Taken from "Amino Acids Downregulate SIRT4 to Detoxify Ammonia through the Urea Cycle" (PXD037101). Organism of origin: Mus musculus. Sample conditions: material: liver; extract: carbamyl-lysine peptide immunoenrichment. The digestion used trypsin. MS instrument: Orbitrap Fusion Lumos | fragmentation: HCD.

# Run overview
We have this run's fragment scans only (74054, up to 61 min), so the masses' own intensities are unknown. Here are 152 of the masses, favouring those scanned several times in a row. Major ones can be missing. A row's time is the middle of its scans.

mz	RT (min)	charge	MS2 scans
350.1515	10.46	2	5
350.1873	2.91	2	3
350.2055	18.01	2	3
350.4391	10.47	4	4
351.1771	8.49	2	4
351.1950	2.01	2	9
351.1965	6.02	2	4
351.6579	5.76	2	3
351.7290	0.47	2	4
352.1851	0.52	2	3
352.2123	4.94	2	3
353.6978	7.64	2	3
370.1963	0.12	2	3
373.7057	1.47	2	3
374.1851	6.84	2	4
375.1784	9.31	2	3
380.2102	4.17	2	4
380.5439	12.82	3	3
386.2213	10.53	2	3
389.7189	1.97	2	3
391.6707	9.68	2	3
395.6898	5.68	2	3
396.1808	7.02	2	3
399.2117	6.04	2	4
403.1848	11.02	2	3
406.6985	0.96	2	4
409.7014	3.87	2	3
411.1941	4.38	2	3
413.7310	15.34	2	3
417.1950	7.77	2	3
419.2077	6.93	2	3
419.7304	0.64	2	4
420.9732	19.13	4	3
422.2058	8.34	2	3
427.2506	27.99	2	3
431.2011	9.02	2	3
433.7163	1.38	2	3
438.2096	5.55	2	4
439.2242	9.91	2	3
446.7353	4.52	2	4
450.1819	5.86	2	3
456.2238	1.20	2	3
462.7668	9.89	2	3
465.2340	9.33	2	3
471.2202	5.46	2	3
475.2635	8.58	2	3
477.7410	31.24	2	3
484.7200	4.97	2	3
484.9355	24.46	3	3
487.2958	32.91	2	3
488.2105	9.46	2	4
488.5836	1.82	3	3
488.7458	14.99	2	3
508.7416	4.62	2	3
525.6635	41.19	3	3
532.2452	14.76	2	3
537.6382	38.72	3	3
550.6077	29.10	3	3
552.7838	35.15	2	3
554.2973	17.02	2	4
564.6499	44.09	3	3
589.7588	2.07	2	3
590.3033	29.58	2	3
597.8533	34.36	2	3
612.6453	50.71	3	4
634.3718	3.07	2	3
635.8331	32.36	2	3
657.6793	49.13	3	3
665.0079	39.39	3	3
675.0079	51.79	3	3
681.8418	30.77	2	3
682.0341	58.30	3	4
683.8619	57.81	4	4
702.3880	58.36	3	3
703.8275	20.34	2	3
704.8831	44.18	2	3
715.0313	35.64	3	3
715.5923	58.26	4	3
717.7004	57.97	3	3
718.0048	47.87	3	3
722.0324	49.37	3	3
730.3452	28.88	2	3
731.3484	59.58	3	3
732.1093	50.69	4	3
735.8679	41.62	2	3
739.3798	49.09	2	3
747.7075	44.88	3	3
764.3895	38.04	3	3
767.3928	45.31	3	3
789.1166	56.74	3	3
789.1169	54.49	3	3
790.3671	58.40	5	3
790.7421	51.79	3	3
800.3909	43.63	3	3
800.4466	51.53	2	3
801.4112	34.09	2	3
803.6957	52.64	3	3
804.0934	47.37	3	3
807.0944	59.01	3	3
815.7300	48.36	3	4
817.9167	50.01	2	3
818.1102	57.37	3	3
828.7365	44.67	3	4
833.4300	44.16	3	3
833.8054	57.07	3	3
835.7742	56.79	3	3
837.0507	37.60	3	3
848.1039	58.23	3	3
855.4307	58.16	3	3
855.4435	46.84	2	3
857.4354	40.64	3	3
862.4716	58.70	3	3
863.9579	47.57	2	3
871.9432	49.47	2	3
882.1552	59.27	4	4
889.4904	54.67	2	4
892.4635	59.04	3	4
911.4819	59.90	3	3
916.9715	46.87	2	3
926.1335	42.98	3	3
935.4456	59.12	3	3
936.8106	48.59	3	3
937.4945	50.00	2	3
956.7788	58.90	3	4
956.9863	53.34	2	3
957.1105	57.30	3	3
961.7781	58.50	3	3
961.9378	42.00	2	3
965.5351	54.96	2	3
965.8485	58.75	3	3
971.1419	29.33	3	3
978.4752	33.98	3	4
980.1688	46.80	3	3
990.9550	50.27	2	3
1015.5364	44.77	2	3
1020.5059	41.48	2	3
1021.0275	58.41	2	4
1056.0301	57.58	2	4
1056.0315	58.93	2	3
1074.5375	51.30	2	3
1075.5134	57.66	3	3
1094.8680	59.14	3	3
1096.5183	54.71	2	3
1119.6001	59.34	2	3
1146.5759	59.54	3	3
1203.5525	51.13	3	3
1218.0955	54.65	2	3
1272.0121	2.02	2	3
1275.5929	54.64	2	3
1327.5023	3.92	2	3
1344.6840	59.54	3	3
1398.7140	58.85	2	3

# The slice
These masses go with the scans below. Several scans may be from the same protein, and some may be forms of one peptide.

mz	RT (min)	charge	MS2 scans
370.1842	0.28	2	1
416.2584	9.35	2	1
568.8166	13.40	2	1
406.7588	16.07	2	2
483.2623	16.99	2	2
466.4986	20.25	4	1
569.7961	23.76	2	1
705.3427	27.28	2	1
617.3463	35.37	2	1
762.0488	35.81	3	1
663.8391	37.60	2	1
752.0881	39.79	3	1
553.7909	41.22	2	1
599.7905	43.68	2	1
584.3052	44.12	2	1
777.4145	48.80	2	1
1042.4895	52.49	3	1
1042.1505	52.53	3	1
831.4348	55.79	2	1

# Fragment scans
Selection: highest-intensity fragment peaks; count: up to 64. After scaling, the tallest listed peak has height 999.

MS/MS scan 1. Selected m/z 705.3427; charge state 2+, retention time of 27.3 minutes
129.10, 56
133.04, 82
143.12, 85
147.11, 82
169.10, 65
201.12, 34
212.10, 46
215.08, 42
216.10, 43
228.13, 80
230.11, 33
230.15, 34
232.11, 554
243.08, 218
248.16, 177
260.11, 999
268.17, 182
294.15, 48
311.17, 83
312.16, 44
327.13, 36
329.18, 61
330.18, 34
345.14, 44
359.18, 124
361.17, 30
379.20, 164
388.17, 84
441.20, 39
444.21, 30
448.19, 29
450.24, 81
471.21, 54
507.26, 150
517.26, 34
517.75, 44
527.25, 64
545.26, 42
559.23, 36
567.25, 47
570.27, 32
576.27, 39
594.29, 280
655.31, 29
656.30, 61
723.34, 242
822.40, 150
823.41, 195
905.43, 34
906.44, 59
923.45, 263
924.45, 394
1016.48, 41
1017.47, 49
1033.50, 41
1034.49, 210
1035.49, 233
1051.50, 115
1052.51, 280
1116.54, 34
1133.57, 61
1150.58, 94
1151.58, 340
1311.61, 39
Best candidate: VC[Carbamidomethyl]VQTVESGAMTK (confidence 0.99)
Peak assignments: 129.10 [y1-H2O], 133.04 [imm(C(cam))], 147.11 [y1], 201.12 [internal-TV], 212.10 [internal-QT-H2O], 216.10 [internal-SGA], 228.13 [internal-VQ], 230.11 [internal-QT], 230.15 [y2-H2O], 232.11 [a2], 248.16 [y2], 260.11 [b2], 311.17 [internal-VQT-H2O], 329.18 [internal-VQT], 345.14 [internal-ESGA], 359.18 [b3], 379.20 [y3], 388.17 [internal-C[Carbamidomethyl]VQ], 450.24 [y4], 507.26 [y5], 517.26 [y10-H2O 2+], 517.75 [y10-H2O 2+ iso1], 570.27 [b5-H2O], 594.29 [y6], 723.34 [y7], 822.40 [y8], 905.43 [y9-H2O], 923.45 [y9], 1033.50 [y10-H2O], 1034.49 [y10-NH3], 1035.49 [y10-NH3 iso1], 1051.50 [y10], 1150.58 [y11]

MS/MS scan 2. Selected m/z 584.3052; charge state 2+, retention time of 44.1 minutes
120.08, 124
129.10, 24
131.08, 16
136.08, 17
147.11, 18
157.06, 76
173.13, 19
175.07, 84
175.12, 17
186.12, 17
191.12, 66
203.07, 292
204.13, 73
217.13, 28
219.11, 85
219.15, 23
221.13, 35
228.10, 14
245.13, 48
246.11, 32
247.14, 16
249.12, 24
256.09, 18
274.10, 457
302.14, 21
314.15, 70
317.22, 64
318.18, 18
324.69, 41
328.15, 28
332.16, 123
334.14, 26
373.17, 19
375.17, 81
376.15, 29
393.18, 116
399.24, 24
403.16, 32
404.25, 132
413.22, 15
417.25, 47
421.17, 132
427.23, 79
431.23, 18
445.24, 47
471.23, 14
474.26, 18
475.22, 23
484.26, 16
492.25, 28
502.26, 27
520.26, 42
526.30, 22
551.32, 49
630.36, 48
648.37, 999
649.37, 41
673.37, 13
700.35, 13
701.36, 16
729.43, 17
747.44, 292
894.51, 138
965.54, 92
Best candidate: SDAFVPFSIGK (confidence 0.99)
Peak assignments: 120.08 [imm(F)], 129.10 [y1-H2O], 147.11 [y1], 175.07 [a2], 186.12 [y2-H2O], 191.12 [internal-AF-CO], 203.07 [b2], 204.13 [y2], 217.13 [internal-PF-CO], 219.11 [internal-AF], 219.15 [internal-FV-CO], 245.13 [internal-PF], 246.11 [a3], 247.14 [internal-FV], 256.09 [b3-H2O], 274.10 [b3], 314.15 [internal-PFS-H2O], 317.22 [y3], 318.18 [internal-AFV], 324.69 [y6 2+], 332.16 [internal-PFS], 334.14 [internal-DAF], 393.18 [a4], 403.16 [b4-H2O], 404.25 [y4], 421.17 [b4], 431.23 [internal-VPFS], 445.24 [internal-PFSI], 551.32 [y5], 630.36 [y6-H2O], 648.37 [y6], 729.43 [y7-H2O], 747.44 [y7], 894.51 [y8], 965.54 [y9]

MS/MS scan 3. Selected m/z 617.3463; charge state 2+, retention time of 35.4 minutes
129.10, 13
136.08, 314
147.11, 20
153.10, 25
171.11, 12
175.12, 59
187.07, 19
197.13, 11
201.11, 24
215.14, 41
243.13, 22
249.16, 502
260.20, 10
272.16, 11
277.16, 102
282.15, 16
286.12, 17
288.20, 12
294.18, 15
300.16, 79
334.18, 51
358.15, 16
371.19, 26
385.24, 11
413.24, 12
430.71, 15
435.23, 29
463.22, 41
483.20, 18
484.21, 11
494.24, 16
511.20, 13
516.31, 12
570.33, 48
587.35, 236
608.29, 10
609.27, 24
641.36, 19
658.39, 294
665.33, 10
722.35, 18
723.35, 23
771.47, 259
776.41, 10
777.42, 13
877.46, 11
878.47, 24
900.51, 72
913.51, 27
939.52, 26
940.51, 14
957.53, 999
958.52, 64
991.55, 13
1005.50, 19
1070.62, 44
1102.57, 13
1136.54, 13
Best candidate: YIGEIAPTTLR (confidence 0.99)
Peak assignments: 136.08 [imm(Y)], 171.11 [internal-IG], 175.12 [y1], 187.07 [internal-GE], 197.13 [internal-TL-H2O], 215.14 [internal-TL], 243.13 [internal-EI], 249.16 [a2], 277.16 [b2], 282.15 [internal-IGE-H2O], 288.20 [y2], 294.18 [y5 2+], 300.16 [internal-IGE], 334.18 [b3], 371.19 [internal-GEIA], 413.24 [internal-IGEI], 435.23 [a4], 463.22 [b4], 570.33 [y5-NH3], 587.35 [y5], 641.36 [y6-NH3], 658.39 [y6], 771.47 [y7], 900.51 [y8], 939.52 [y9-H2O], 940.51 [y9-NH3], 957.53 [y9], 1070.62 [y10]

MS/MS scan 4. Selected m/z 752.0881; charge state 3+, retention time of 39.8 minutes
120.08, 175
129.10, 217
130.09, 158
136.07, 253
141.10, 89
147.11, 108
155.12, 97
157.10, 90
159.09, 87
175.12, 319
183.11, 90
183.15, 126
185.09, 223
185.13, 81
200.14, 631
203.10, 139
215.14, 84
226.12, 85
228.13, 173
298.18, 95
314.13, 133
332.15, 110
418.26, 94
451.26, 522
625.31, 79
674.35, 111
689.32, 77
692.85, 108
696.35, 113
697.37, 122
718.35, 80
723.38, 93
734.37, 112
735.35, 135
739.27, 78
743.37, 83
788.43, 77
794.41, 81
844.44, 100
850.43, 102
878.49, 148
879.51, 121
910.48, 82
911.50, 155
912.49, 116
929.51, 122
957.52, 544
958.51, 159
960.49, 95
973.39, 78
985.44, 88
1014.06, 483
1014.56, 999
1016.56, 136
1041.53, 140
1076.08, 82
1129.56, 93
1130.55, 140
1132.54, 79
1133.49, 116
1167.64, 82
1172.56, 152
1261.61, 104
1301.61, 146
Best candidate: NILGGTVFREPIIC[Carbamidomethyl]K[Carbamidomethyl]NIPR (confidence 0.35)
Peak assignments: 120.08 [imm(F)], 175.12 [y1], 200.14 [a2], 228.13 [b2], 844.44 [y6], 878.49 [b15 2+], 957.52 [y7], 1014.06 [y17 2+], 1014.56 [y17 2+ iso1], 1167.64 [y9]

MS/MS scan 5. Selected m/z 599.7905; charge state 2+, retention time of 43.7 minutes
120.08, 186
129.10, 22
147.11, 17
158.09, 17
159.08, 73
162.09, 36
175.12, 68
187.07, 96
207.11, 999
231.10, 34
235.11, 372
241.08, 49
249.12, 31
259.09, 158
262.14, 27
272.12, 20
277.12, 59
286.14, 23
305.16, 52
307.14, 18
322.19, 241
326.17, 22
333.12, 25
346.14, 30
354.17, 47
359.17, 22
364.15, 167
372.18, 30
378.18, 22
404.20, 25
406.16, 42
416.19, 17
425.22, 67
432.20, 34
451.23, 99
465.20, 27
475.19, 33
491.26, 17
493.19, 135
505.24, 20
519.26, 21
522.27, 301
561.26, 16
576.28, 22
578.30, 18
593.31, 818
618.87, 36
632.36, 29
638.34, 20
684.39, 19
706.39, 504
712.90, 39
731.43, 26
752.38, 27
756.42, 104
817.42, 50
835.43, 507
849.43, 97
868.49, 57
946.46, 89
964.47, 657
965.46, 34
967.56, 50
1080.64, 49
Best candidate: SFEEIAAEFR (confidence 0.99)
Peak assignments: 120.08 [imm(F)], 158.09 [y1-NH3], 175.12 [y1], 207.11 [a2], 231.10 [internal-EE-CO], 235.11 [b2], 241.08 [internal-EE-H2O], 249.12 [internal-FE-CO], 259.09 [internal-EE], 272.12 [internal-AAE], 277.12 [internal-FE], 305.16 [y2-NH3], 322.19 [y2], 346.14 [b3-H2O], 354.17 [internal-EEI-H2O], 364.15 [b3], 372.18 [internal-EEI], 406.16 [internal-FEE], 451.23 [y3], 465.20 [a4], 475.19 [b4-H2O], 493.19 [b4], 505.24 [y4-NH3], 522.27 [y4], 576.28 [y5-NH3], 593.31 [y5], 706.39 [y6], 817.42 [y7-H2O], 835.43 [y7], 946.46 [y8-H2O], 964.47 [y8]
Probably mixed in: DSFPNFLAC[Carbamidomethyl]K, charge 2, m/z 599.78; its peaks: 147.11 [y1], 307.14 [y2], 378.18 [y3], 638.34 [y5], 752.38 [y6], 849.43 [y7]

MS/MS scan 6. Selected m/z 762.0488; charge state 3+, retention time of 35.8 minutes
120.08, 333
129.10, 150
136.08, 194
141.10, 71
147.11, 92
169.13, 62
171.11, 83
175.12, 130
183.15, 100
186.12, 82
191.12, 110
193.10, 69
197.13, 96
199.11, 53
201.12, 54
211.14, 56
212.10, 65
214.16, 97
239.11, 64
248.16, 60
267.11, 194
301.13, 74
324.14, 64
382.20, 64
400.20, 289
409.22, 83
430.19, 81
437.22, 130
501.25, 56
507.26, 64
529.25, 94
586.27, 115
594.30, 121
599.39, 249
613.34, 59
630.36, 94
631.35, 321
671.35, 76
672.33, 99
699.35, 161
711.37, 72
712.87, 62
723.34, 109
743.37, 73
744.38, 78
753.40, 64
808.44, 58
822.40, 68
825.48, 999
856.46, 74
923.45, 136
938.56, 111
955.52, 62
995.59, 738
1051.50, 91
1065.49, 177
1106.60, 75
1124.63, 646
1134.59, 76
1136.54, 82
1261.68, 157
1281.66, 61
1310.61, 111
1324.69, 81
Best candidate: FAQTLEK[Carbamidomethyl]VC[Carbamidomethyl]VQTVESGAMTK (confidence 0.30); alternatively [Carbamidomethyl]-FAQTLEKVC[Carbamidomethyl]VQTVESGAMTK (confidence 0.10)
Peak assignments (first sequence): 120.08 [imm(F)], 129.10 [y1-H2O], 147.11 [y1], 191.12 [a2], 248.16 [y2], 507.26 [y5], 594.30 [y6], 672.33 [b6-H2O], 723.34 [y7], 822.40 [y8], 923.45 [y9], 1051.50 [y10], 1310.61 [y12]

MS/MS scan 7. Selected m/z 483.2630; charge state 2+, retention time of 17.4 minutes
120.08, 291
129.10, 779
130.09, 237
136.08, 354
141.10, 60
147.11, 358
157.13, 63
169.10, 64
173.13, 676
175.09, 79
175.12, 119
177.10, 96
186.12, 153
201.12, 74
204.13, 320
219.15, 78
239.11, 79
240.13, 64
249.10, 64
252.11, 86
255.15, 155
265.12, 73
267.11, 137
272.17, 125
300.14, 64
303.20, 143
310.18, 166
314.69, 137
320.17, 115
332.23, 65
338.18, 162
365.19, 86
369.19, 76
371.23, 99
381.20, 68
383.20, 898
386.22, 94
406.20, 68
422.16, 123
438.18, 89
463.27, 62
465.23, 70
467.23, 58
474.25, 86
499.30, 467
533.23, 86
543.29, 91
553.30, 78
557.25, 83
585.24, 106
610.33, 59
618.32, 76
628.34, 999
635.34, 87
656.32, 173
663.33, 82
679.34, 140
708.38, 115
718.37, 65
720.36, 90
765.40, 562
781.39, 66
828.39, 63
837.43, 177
Best candidate: SLHELNPR (confidence 0.99)
Peak assignments: 173.13 [a2], 175.12 [y1], 201.12 [b2], 239.11 [internal-HE-CO], 249.10 [internal-HE-H2O], 255.15 [y2-NH3], 267.11 [internal-HE], 272.17 [y2], 320.17 [b3-H2O], 338.18 [b3], 369.19 [y3-NH3], 383.20 [y6 2+], 386.22 [y3], 467.23 [b4], 474.25 [p-H2O 2+], 499.30 [y4], 610.33 [y5-H2O], 628.34 [y5], 765.40 [y6]

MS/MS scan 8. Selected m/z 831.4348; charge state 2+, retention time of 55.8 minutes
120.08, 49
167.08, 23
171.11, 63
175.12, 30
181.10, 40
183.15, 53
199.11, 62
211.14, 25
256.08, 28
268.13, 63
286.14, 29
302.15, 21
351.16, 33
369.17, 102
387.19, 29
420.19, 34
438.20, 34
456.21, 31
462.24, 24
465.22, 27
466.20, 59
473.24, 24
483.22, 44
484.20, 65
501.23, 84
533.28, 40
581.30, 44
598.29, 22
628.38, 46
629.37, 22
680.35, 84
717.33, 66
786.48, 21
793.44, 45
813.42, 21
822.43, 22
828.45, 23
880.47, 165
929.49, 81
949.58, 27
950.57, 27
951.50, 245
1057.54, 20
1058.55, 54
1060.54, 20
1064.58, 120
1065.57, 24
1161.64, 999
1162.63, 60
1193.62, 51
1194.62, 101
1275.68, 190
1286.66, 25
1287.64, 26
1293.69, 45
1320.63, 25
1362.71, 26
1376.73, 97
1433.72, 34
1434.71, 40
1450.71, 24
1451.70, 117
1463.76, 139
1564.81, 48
Best candidate: PTSTNPIASIFAWTR (confidence 0.99)
Peak assignments: 120.08 [imm(F)], 171.11 [a2], 175.12 [y1], 181.10 [b2-H2O], 183.15 [internal-PI-CO], 199.11 [b2], 211.14 [internal-PI], 268.13 [b3-H2O], 286.14 [b3], 387.19 [b4], 462.24 [y3], 473.24 [a5], 483.22 [b5-H2O], 484.20 [b5-NH3], 501.23 [b5], 533.28 [y4], 598.29 [b6], 680.35 [y5], 793.44 [y6], 822.43 [p-H2O 2+], 880.47 [y7], 951.50 [y8], 1064.58 [y9], 1161.64 [y10], 1275.68 [y11], 1376.73 [y12], 1463.76 [y13], 1564.81 [y14]

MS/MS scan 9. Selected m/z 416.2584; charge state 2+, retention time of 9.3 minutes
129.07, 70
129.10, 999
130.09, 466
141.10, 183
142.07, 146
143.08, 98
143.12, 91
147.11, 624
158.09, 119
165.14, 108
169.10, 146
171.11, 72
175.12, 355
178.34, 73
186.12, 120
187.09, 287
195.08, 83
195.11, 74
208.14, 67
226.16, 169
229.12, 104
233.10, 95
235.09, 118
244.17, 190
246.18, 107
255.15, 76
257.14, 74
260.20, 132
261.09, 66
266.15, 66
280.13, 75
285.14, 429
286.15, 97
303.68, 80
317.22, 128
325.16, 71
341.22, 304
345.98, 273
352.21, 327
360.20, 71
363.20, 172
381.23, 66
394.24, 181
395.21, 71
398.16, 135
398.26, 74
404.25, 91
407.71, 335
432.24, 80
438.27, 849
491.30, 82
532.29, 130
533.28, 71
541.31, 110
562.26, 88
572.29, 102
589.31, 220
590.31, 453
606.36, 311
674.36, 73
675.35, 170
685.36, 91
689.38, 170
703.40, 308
Best candidate: KPPAPPPK (confidence 0.99)
Peak assignments: 129.10 [y1-H2O], 130.09 [y1-NH3], 147.11 [y1], 208.14 [b2-H2O], 226.16 [b2], 244.17 [y2], 266.15 [internal-PPA], 303.68 [y6 2+], 341.22 [y3], 352.21 [y7 2+], 363.20 [internal-PPAP], 394.24 [b4], 438.27 [y4], 491.30 [b5], 606.36 [y6]

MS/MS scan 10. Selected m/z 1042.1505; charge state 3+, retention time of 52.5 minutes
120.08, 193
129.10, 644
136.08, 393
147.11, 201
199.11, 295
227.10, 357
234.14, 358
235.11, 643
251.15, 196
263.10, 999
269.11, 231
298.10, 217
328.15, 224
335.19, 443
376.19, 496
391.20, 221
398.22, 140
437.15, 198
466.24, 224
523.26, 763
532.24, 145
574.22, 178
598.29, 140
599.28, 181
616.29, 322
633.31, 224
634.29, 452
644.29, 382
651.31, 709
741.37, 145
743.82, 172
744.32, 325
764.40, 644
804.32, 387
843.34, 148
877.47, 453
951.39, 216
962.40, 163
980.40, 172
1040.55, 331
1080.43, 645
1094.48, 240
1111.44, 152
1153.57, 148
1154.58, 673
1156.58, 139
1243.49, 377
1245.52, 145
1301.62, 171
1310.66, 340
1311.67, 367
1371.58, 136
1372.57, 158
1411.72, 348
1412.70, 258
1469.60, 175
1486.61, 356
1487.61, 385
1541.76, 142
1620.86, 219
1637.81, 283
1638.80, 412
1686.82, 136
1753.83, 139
Best candidate: DFIMHC[Carbamidomethyl]FEYKDPETGVNYLIQGMTSK picked at isotope +1 (confidence 0.98)
Peak assignments: 120.08 [imm(F)], 129.10 [y1-H2O], 136.08 [imm(Y)], 147.11 [y1], 199.11 [internal-PE-CO], 227.10 [internal-PE], 234.14 [y2], 235.11 [a2], 263.10 [b2], 269.11 [internal-MH], 298.10 [internal-HC[Carbamidomethyl]], 328.15 [internal-PET], 335.19 [y3], 376.19 [b3], 391.20 [internal-NYL], 437.15 [internal-C[Carbamidomethyl]FE], 466.24 [y4], 523.26 [y5], 616.29 [a5], 633.31 [y6-H2O], 634.29 [y6-NH3], 644.29 [b5], 651.31 [y6], 743.82 [b11 2+], 744.32 [b11 2+ iso1], 764.40 [y7], 804.32 [b6], 877.47 [y8], 951.39 [b7], 1040.55 [y9], 1080.43 [b8], 1154.58 [y10], 1243.49 [b9], 1310.66 [y12], 1311.67 [y12 iso1], 1371.58 [b10], 1411.72 [y13], 1469.60 [b11-NH3], 1486.61 [b11], 1487.61 [b11 iso1], 1637.81 [y15], 1638.80 [y15 iso1]

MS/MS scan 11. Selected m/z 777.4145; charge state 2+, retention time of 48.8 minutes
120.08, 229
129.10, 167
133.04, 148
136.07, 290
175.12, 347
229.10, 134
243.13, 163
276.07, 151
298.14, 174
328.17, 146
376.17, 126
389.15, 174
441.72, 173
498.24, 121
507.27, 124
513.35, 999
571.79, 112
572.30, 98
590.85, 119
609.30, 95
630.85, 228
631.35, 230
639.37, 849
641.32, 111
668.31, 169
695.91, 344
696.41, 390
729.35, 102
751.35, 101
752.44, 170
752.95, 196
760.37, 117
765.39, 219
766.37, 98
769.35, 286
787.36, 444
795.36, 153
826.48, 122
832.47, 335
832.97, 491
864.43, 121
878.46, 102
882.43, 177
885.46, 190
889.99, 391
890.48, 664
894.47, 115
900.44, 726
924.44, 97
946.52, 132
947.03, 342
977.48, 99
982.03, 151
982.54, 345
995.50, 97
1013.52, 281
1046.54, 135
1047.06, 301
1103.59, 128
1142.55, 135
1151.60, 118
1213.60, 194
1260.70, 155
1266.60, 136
Best candidate: no reliable match

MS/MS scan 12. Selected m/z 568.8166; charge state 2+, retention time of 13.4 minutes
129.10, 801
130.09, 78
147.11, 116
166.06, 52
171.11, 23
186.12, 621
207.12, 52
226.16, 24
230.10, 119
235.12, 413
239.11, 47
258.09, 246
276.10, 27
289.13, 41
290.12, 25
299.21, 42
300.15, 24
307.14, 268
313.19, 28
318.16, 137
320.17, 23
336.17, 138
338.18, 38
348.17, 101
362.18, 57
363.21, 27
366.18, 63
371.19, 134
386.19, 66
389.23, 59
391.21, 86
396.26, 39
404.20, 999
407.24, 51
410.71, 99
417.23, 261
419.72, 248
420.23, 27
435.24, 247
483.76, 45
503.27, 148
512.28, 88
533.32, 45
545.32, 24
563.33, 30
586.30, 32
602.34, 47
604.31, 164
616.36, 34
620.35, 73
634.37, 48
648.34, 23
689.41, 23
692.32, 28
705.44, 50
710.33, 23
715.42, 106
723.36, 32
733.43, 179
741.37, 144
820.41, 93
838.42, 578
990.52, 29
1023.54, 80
Best candidate: IGKPHTVPC[Carbamidomethyl]K (confidence 0.99)
Peak assignments: 129.10 [y1-H2O], 130.09 [y1-NH3], 147.11 [y1], 171.11 [b2], 186.12 [internal-GK], 207.12 [internal-PH-CO], 226.16 [internal-KP], 230.10 [internal-PC[Carbamidomethyl]-CO], 235.12 [internal-PH], 239.11 [internal-HT], 258.09 [internal-PC[Carbamidomethyl]], 289.13 [y2-H2O], 290.12 [y2-NH3], 299.21 [b3], 307.14 [y2], 318.16 [internal-PHT-H2O], 320.17 [internal-HTV-H2O], 336.17 [internal-PHT], 338.18 [internal-HTV], 362.18 [y6-H2O 2+], 363.21 [internal-KPH], 371.19 [y6 2+], 386.19 [y3-H2O], 396.26 [b4], 404.20 [y3], 407.24 [b8-NH3 2+], 410.71 [y7-H2O 2+], 419.72 [y7 2+], 435.24 [internal-PHTV], 483.76 [y8 2+], 503.27 [y4], 512.28 [y9 2+], 533.32 [b5], 586.30 [y5-H2O], 604.31 [y5], 616.36 [b6-H2O], 634.37 [b6], 692.32 [internal-PHTVPC[Carbamidomethyl]], 705.44 [a7], 715.42 [b7-H2O], 723.36 [y6-H2O], 733.43 [b7], 741.37 [y6], 820.41 [y7-H2O], 838.42 [y7], 990.52 [b9], 1023.54 [y9]

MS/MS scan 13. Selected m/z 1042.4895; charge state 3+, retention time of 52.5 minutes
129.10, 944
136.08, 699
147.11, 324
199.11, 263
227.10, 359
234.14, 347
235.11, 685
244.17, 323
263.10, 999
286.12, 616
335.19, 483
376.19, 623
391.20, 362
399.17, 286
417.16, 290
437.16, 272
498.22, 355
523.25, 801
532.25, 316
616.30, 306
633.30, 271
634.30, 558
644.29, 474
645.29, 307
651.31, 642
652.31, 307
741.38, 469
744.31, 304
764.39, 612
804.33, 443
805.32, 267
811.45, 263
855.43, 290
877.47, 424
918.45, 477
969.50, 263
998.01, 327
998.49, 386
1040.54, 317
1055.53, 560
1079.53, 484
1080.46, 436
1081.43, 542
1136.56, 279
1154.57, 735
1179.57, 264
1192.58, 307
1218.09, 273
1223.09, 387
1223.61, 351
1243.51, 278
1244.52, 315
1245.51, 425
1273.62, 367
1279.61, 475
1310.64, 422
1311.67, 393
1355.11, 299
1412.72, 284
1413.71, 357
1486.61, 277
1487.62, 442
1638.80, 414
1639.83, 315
Best candidate: DFIMHC[Carbamidomethyl]FEYKDPETGVN[Deamidated]YLIQGMTSK picked at isotope +1 (confidence 0.60); alternatively DFIMHC[Carbamidomethyl]FEYKDPETGVNYLIQGMTSK picked at isotope +2 (confidence 0.30)
Peak assignments (first sequence): 129.10 [y1-H2O], 136.08 [imm(Y)], 147.11 [y1], 234.14 [y2], 235.11 [a2], 263.10 [b2], 335.19 [y3], 376.19 [b3], 523.25 [y5], 616.30 [a5], 633.30 [y6-H2O], 634.30 [y6-NH3], 644.29 [b5], 651.31 [y6], 764.39 [y7], 804.33 [b6], 877.47 [y8], 1040.54 [y9], 1243.51 [b9], 1244.52 [b9 iso1], 1245.51 [b9 iso2], 1311.67 [y12], 1412.72 [y13], 1413.71 [y13 iso1], 1486.61 [b11], 1487.62 [b11 iso1], 1638.80 [y15]

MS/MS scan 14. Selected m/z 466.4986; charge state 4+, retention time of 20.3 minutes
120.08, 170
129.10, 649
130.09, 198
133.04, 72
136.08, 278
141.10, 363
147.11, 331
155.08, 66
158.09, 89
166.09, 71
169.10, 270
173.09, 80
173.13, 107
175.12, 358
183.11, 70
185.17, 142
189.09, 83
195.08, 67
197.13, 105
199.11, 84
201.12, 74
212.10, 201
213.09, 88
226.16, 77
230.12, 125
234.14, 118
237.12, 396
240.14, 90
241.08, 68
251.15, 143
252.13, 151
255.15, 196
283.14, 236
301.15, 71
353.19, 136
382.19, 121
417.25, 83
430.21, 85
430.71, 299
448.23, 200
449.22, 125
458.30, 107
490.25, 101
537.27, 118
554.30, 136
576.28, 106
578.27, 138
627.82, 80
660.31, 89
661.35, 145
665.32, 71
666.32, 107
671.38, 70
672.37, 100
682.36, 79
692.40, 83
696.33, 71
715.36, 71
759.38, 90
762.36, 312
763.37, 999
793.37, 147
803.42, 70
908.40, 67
Best candidate: VISTAHSLEDKQHLER (confidence 0.90)
Peak assignments: 158.09 [y1-NH3], 175.12 [y1], 185.17 [a2], 417.25 [y3], 554.30 [y4], 627.82 [y10 2+], 682.36 [y5]

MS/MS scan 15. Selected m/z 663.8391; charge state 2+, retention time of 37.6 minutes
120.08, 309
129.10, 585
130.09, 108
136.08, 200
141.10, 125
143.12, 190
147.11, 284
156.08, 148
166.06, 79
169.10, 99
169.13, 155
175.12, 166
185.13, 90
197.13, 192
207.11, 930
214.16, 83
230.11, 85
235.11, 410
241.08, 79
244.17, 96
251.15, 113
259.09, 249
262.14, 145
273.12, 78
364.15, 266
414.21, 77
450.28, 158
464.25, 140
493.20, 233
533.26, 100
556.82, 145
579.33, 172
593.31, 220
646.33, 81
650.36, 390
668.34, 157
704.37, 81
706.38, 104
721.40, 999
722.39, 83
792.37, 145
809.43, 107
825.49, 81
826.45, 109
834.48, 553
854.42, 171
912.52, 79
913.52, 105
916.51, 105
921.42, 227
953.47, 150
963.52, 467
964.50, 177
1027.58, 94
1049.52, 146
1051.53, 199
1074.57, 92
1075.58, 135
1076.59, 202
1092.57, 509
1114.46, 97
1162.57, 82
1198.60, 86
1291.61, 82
Against scan 5, this peptide measures about 128.10 Da heavier. Shared peaks include that scan's b2, b3 and b4. Shifted by that mass: that scan's y2 to 450.28 (y3 here), y3 to 579.33 (y4 here), y4 to 650.36 (y5 here), y5 to 721.40 (y6 here), y6 to 834.48 (y7 here).
Best candidate: SFEEIAAEFRK (confidence 0.99)
Peak assignments: 120.08 [imm(F)], 129.10 [y1-H2O], 130.09 [y1-NH3], 147.11 [y1], 185.13 [internal-IA], 207.11 [a2], 235.11 [b2], 241.08 [internal-EE-H2O], 259.09 [internal-EE], 364.15 [b3], 450.28 [y3], 493.20 [b4], 579.33 [y4], 650.36 [y5], 704.37 [y6-NH3], 721.40 [y6], 834.48 [y7], 963.52 [y8], 1074.57 [y9-H2O], 1092.57 [y9]

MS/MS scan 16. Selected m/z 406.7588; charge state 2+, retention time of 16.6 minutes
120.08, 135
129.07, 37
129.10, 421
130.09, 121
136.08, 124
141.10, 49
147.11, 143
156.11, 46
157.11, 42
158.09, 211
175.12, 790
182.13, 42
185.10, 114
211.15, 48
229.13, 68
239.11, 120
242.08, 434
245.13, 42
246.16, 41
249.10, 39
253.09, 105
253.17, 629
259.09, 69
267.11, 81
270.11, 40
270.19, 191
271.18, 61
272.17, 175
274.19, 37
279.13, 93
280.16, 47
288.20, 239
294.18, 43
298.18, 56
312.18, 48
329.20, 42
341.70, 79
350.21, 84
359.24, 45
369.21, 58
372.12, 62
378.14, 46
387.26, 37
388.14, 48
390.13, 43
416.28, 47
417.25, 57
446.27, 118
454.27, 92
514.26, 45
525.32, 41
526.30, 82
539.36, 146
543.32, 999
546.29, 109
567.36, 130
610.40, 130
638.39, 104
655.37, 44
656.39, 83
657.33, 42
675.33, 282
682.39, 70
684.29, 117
Best candidate: LRPSIAR (confidence 0.85); alternatively LRPSLAR (confidence 0.10)
Peak assignments (first sequence): 157.11 [y1-H2O], 158.09 [y1-NH3], 175.12 [y1], 229.13 [y2-NH3], 246.16 [y2], 253.17 [b2-NH3], 270.19 [b2], 272.17 [y5 2+], 341.70 [y6-NH3 2+], 350.21 [y6 2+], 359.24 [y3], 369.21 [internal-PSIA], 446.27 [y4], 454.27 [b4], 525.32 [y5-H2O], 526.30 [y5-NH3], 539.36 [a5], 543.32 [y5], 567.36 [b5], 610.40 [a6], 638.39 [b6], 682.39 [y6-NH3]

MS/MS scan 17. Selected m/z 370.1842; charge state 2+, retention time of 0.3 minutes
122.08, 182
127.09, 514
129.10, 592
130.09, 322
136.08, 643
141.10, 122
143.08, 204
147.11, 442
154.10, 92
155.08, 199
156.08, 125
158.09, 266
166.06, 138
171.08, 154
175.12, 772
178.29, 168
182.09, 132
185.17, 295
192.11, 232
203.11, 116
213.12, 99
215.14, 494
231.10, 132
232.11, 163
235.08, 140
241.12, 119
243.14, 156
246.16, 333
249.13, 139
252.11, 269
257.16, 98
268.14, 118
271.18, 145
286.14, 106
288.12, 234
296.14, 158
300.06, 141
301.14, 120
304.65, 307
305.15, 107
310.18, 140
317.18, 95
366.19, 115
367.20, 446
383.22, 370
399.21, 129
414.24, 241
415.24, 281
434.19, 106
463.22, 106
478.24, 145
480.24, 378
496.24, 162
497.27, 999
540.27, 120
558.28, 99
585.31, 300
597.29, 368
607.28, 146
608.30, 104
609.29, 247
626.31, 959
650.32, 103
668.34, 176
Best candidate: AATEGYK (confidence 0.99)
Peak assignments: 129.10 [y1-H2O], 130.09 [y1-NH3], 136.08 [imm(Y)], 143.08 [b2], 147.11 [y1], 310.18 [y2], 367.20 [y3], 478.24 [y4-H2O], 496.24 [y4], 597.29 [y5], 650.32 [y6-H2O], 668.34 [y6]

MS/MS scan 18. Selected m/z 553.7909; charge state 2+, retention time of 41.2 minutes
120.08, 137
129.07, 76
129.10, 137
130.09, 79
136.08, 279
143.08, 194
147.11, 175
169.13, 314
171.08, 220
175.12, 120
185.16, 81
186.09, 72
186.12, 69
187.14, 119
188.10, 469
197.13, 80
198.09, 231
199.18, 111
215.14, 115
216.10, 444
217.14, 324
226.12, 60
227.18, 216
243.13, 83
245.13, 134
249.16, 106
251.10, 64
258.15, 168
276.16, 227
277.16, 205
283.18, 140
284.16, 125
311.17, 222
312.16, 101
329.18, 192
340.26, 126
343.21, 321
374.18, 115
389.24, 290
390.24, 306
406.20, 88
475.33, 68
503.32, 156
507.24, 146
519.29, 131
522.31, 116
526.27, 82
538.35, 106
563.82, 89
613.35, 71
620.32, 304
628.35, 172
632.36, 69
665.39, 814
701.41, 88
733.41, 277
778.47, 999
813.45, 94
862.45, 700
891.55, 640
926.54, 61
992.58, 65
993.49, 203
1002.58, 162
Best candidate: LMEILNSMR (confidence 0.99)
Peak assignments: 175.12 [y1], 217.14 [a2], 245.13 [b2], 374.18 [b3], 507.24 [y4], 620.32 [y5], 733.41 [y6], 862.45 [y7], 993.49 [y8]
Probably mixed in: NTLIIYLEK, charge 2, m/z 553.83; its peaks: 147.11 [y1], 216.10 [b2], 276.16 [y2], 329.18 [b3], 389.24 [y3], 665.39 [y5], 778.47 [y6], 891.55 [y7]

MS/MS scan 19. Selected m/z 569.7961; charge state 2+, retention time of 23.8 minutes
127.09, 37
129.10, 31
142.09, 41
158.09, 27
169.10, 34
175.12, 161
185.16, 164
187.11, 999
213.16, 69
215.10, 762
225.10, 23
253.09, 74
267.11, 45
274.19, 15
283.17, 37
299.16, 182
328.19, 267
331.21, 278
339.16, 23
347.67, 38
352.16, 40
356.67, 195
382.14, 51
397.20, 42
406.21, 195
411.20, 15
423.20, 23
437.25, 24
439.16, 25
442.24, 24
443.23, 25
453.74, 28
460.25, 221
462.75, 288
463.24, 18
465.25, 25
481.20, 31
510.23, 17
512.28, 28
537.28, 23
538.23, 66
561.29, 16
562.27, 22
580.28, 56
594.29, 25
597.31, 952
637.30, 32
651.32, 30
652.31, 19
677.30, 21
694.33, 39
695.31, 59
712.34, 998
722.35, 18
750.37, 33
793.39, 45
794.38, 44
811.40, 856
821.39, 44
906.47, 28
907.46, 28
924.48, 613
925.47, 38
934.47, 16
Best candidate: DVLVDHEGVR (confidence 0.99)
Peak assignments: 158.09 [y1-NH3], 175.12 [y1], 185.16 [internal-VL-CO], 187.11 [a2], 213.16 [internal-VL], 215.10 [b2], 225.10 [internal-DH-CO], 253.09 [internal-DH], 267.11 [internal-HE], 274.19 [y2], 299.16 [y5 2+], 328.19 [b3], 331.21 [y3], 347.67 [y6-H2O 2+], 352.16 [internal-VDH], 356.67 [y6 2+], 382.14 [internal-DHE], 397.20 [y7-H2O 2+], 406.21 [y7 2+], 439.16 [internal-DHEG], 442.24 [y4-H2O], 443.23 [y4-NH3], 453.74 [y8-H2O 2+], 460.25 [y4], 462.75 [y8 2+], 465.25 [internal-LVDH], 481.20 [internal-VDHE], 512.28 [y9 2+], 561.29 [p-NH3 2+], 580.28 [y5-NH3], 597.31 [y5], 694.33 [y6-H2O], 695.31 [y6-NH3], 712.34 [y6], 793.39 [y7-H2O], 794.38 [y7-NH3], 811.40 [y7], 906.47 [y8-H2O], 907.46 [y8-NH3], 924.48 [y8]

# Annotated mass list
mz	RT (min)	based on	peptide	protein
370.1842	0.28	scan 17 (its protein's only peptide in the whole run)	AATEGYK	Asrgl1 (rests on one peptide)
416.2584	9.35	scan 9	KPPAPPPK	Plekho2
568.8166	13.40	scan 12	IGKPHTVPC[Carbamidomethyl]K	Rps2
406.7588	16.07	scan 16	LRPSIAR	Cryzl1
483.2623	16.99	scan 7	SLHELNPR	QNG1
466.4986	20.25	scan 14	VISTAHSLEDKQHLER	Cryzl1
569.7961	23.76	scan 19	DVLVDHEGVR	QNG1
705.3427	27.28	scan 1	VC[Carbamidomethyl]VQTVESGAMTK	Idh2
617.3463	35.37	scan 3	YIGEIAPTTLR	Slc2a2
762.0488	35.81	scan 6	FAQTLEK[Carbamidomethyl]VC[Carbamidomethyl]VQTVESGAMTK (only a guess)	Idh2, if the peptide is right
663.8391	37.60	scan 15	SFEEIAAEFRK	Slc2a2
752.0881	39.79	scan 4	NILGGTVFREPIIC[Carbamidomethyl]K[Carbamidomethyl]NIPR (only a guess)	Idh2, if the peptide is right
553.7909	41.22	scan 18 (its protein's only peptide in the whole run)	LMEILNSMR	Ctif (rests on one peptide)
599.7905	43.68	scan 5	SFEEIAAEFR	Slc2a2
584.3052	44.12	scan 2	SDAFVPFSIGK	Cyp2a4
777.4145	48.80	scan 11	unlabelled	-
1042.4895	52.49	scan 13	DFIMHC[Carbamidomethyl]FEYKDPETGVN[Deamidated]YLIQGMTSK picked at isotope +1 (uncertain)	Nudt7
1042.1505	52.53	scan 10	DFIMHC[Carbamidomethyl]FEYKDPETGVNYLIQGMTSK picked at isotope +1	Nudt7
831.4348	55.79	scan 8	PTSTNPIASIFAWTR	Idh2

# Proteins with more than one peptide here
- Scans 1 and 8: 2 peptides of Isocitrate dehydrogenase [NADP], mitochondrial (Idh2, P54071). These scans cover residues 363-377 and 401-413 of its 452 residues. Scans 4 and 6 may belong here too.
- Scans 3, 5 and 15: 3 peptides of Solute carrier family 2, facilitated glucose transporter member 2 (Slc2a2, P14246). These scans cover residues 174-184 and 490-500 of its 523 residues.
- Scans 7 and 19: 2 peptides of Queuosine 5'-phosphate N-glycosylase/hydrolase (QNG1, G3X8U3). These scans cover residues 20-29 and 49-56 of its 338 residues.
- Scans 14 and 16: 2 peptides of Quinone oxidoreductase-like protein 1 (Cryzl1, Q921W4). These scans cover residues 172-194 of its 348 residues.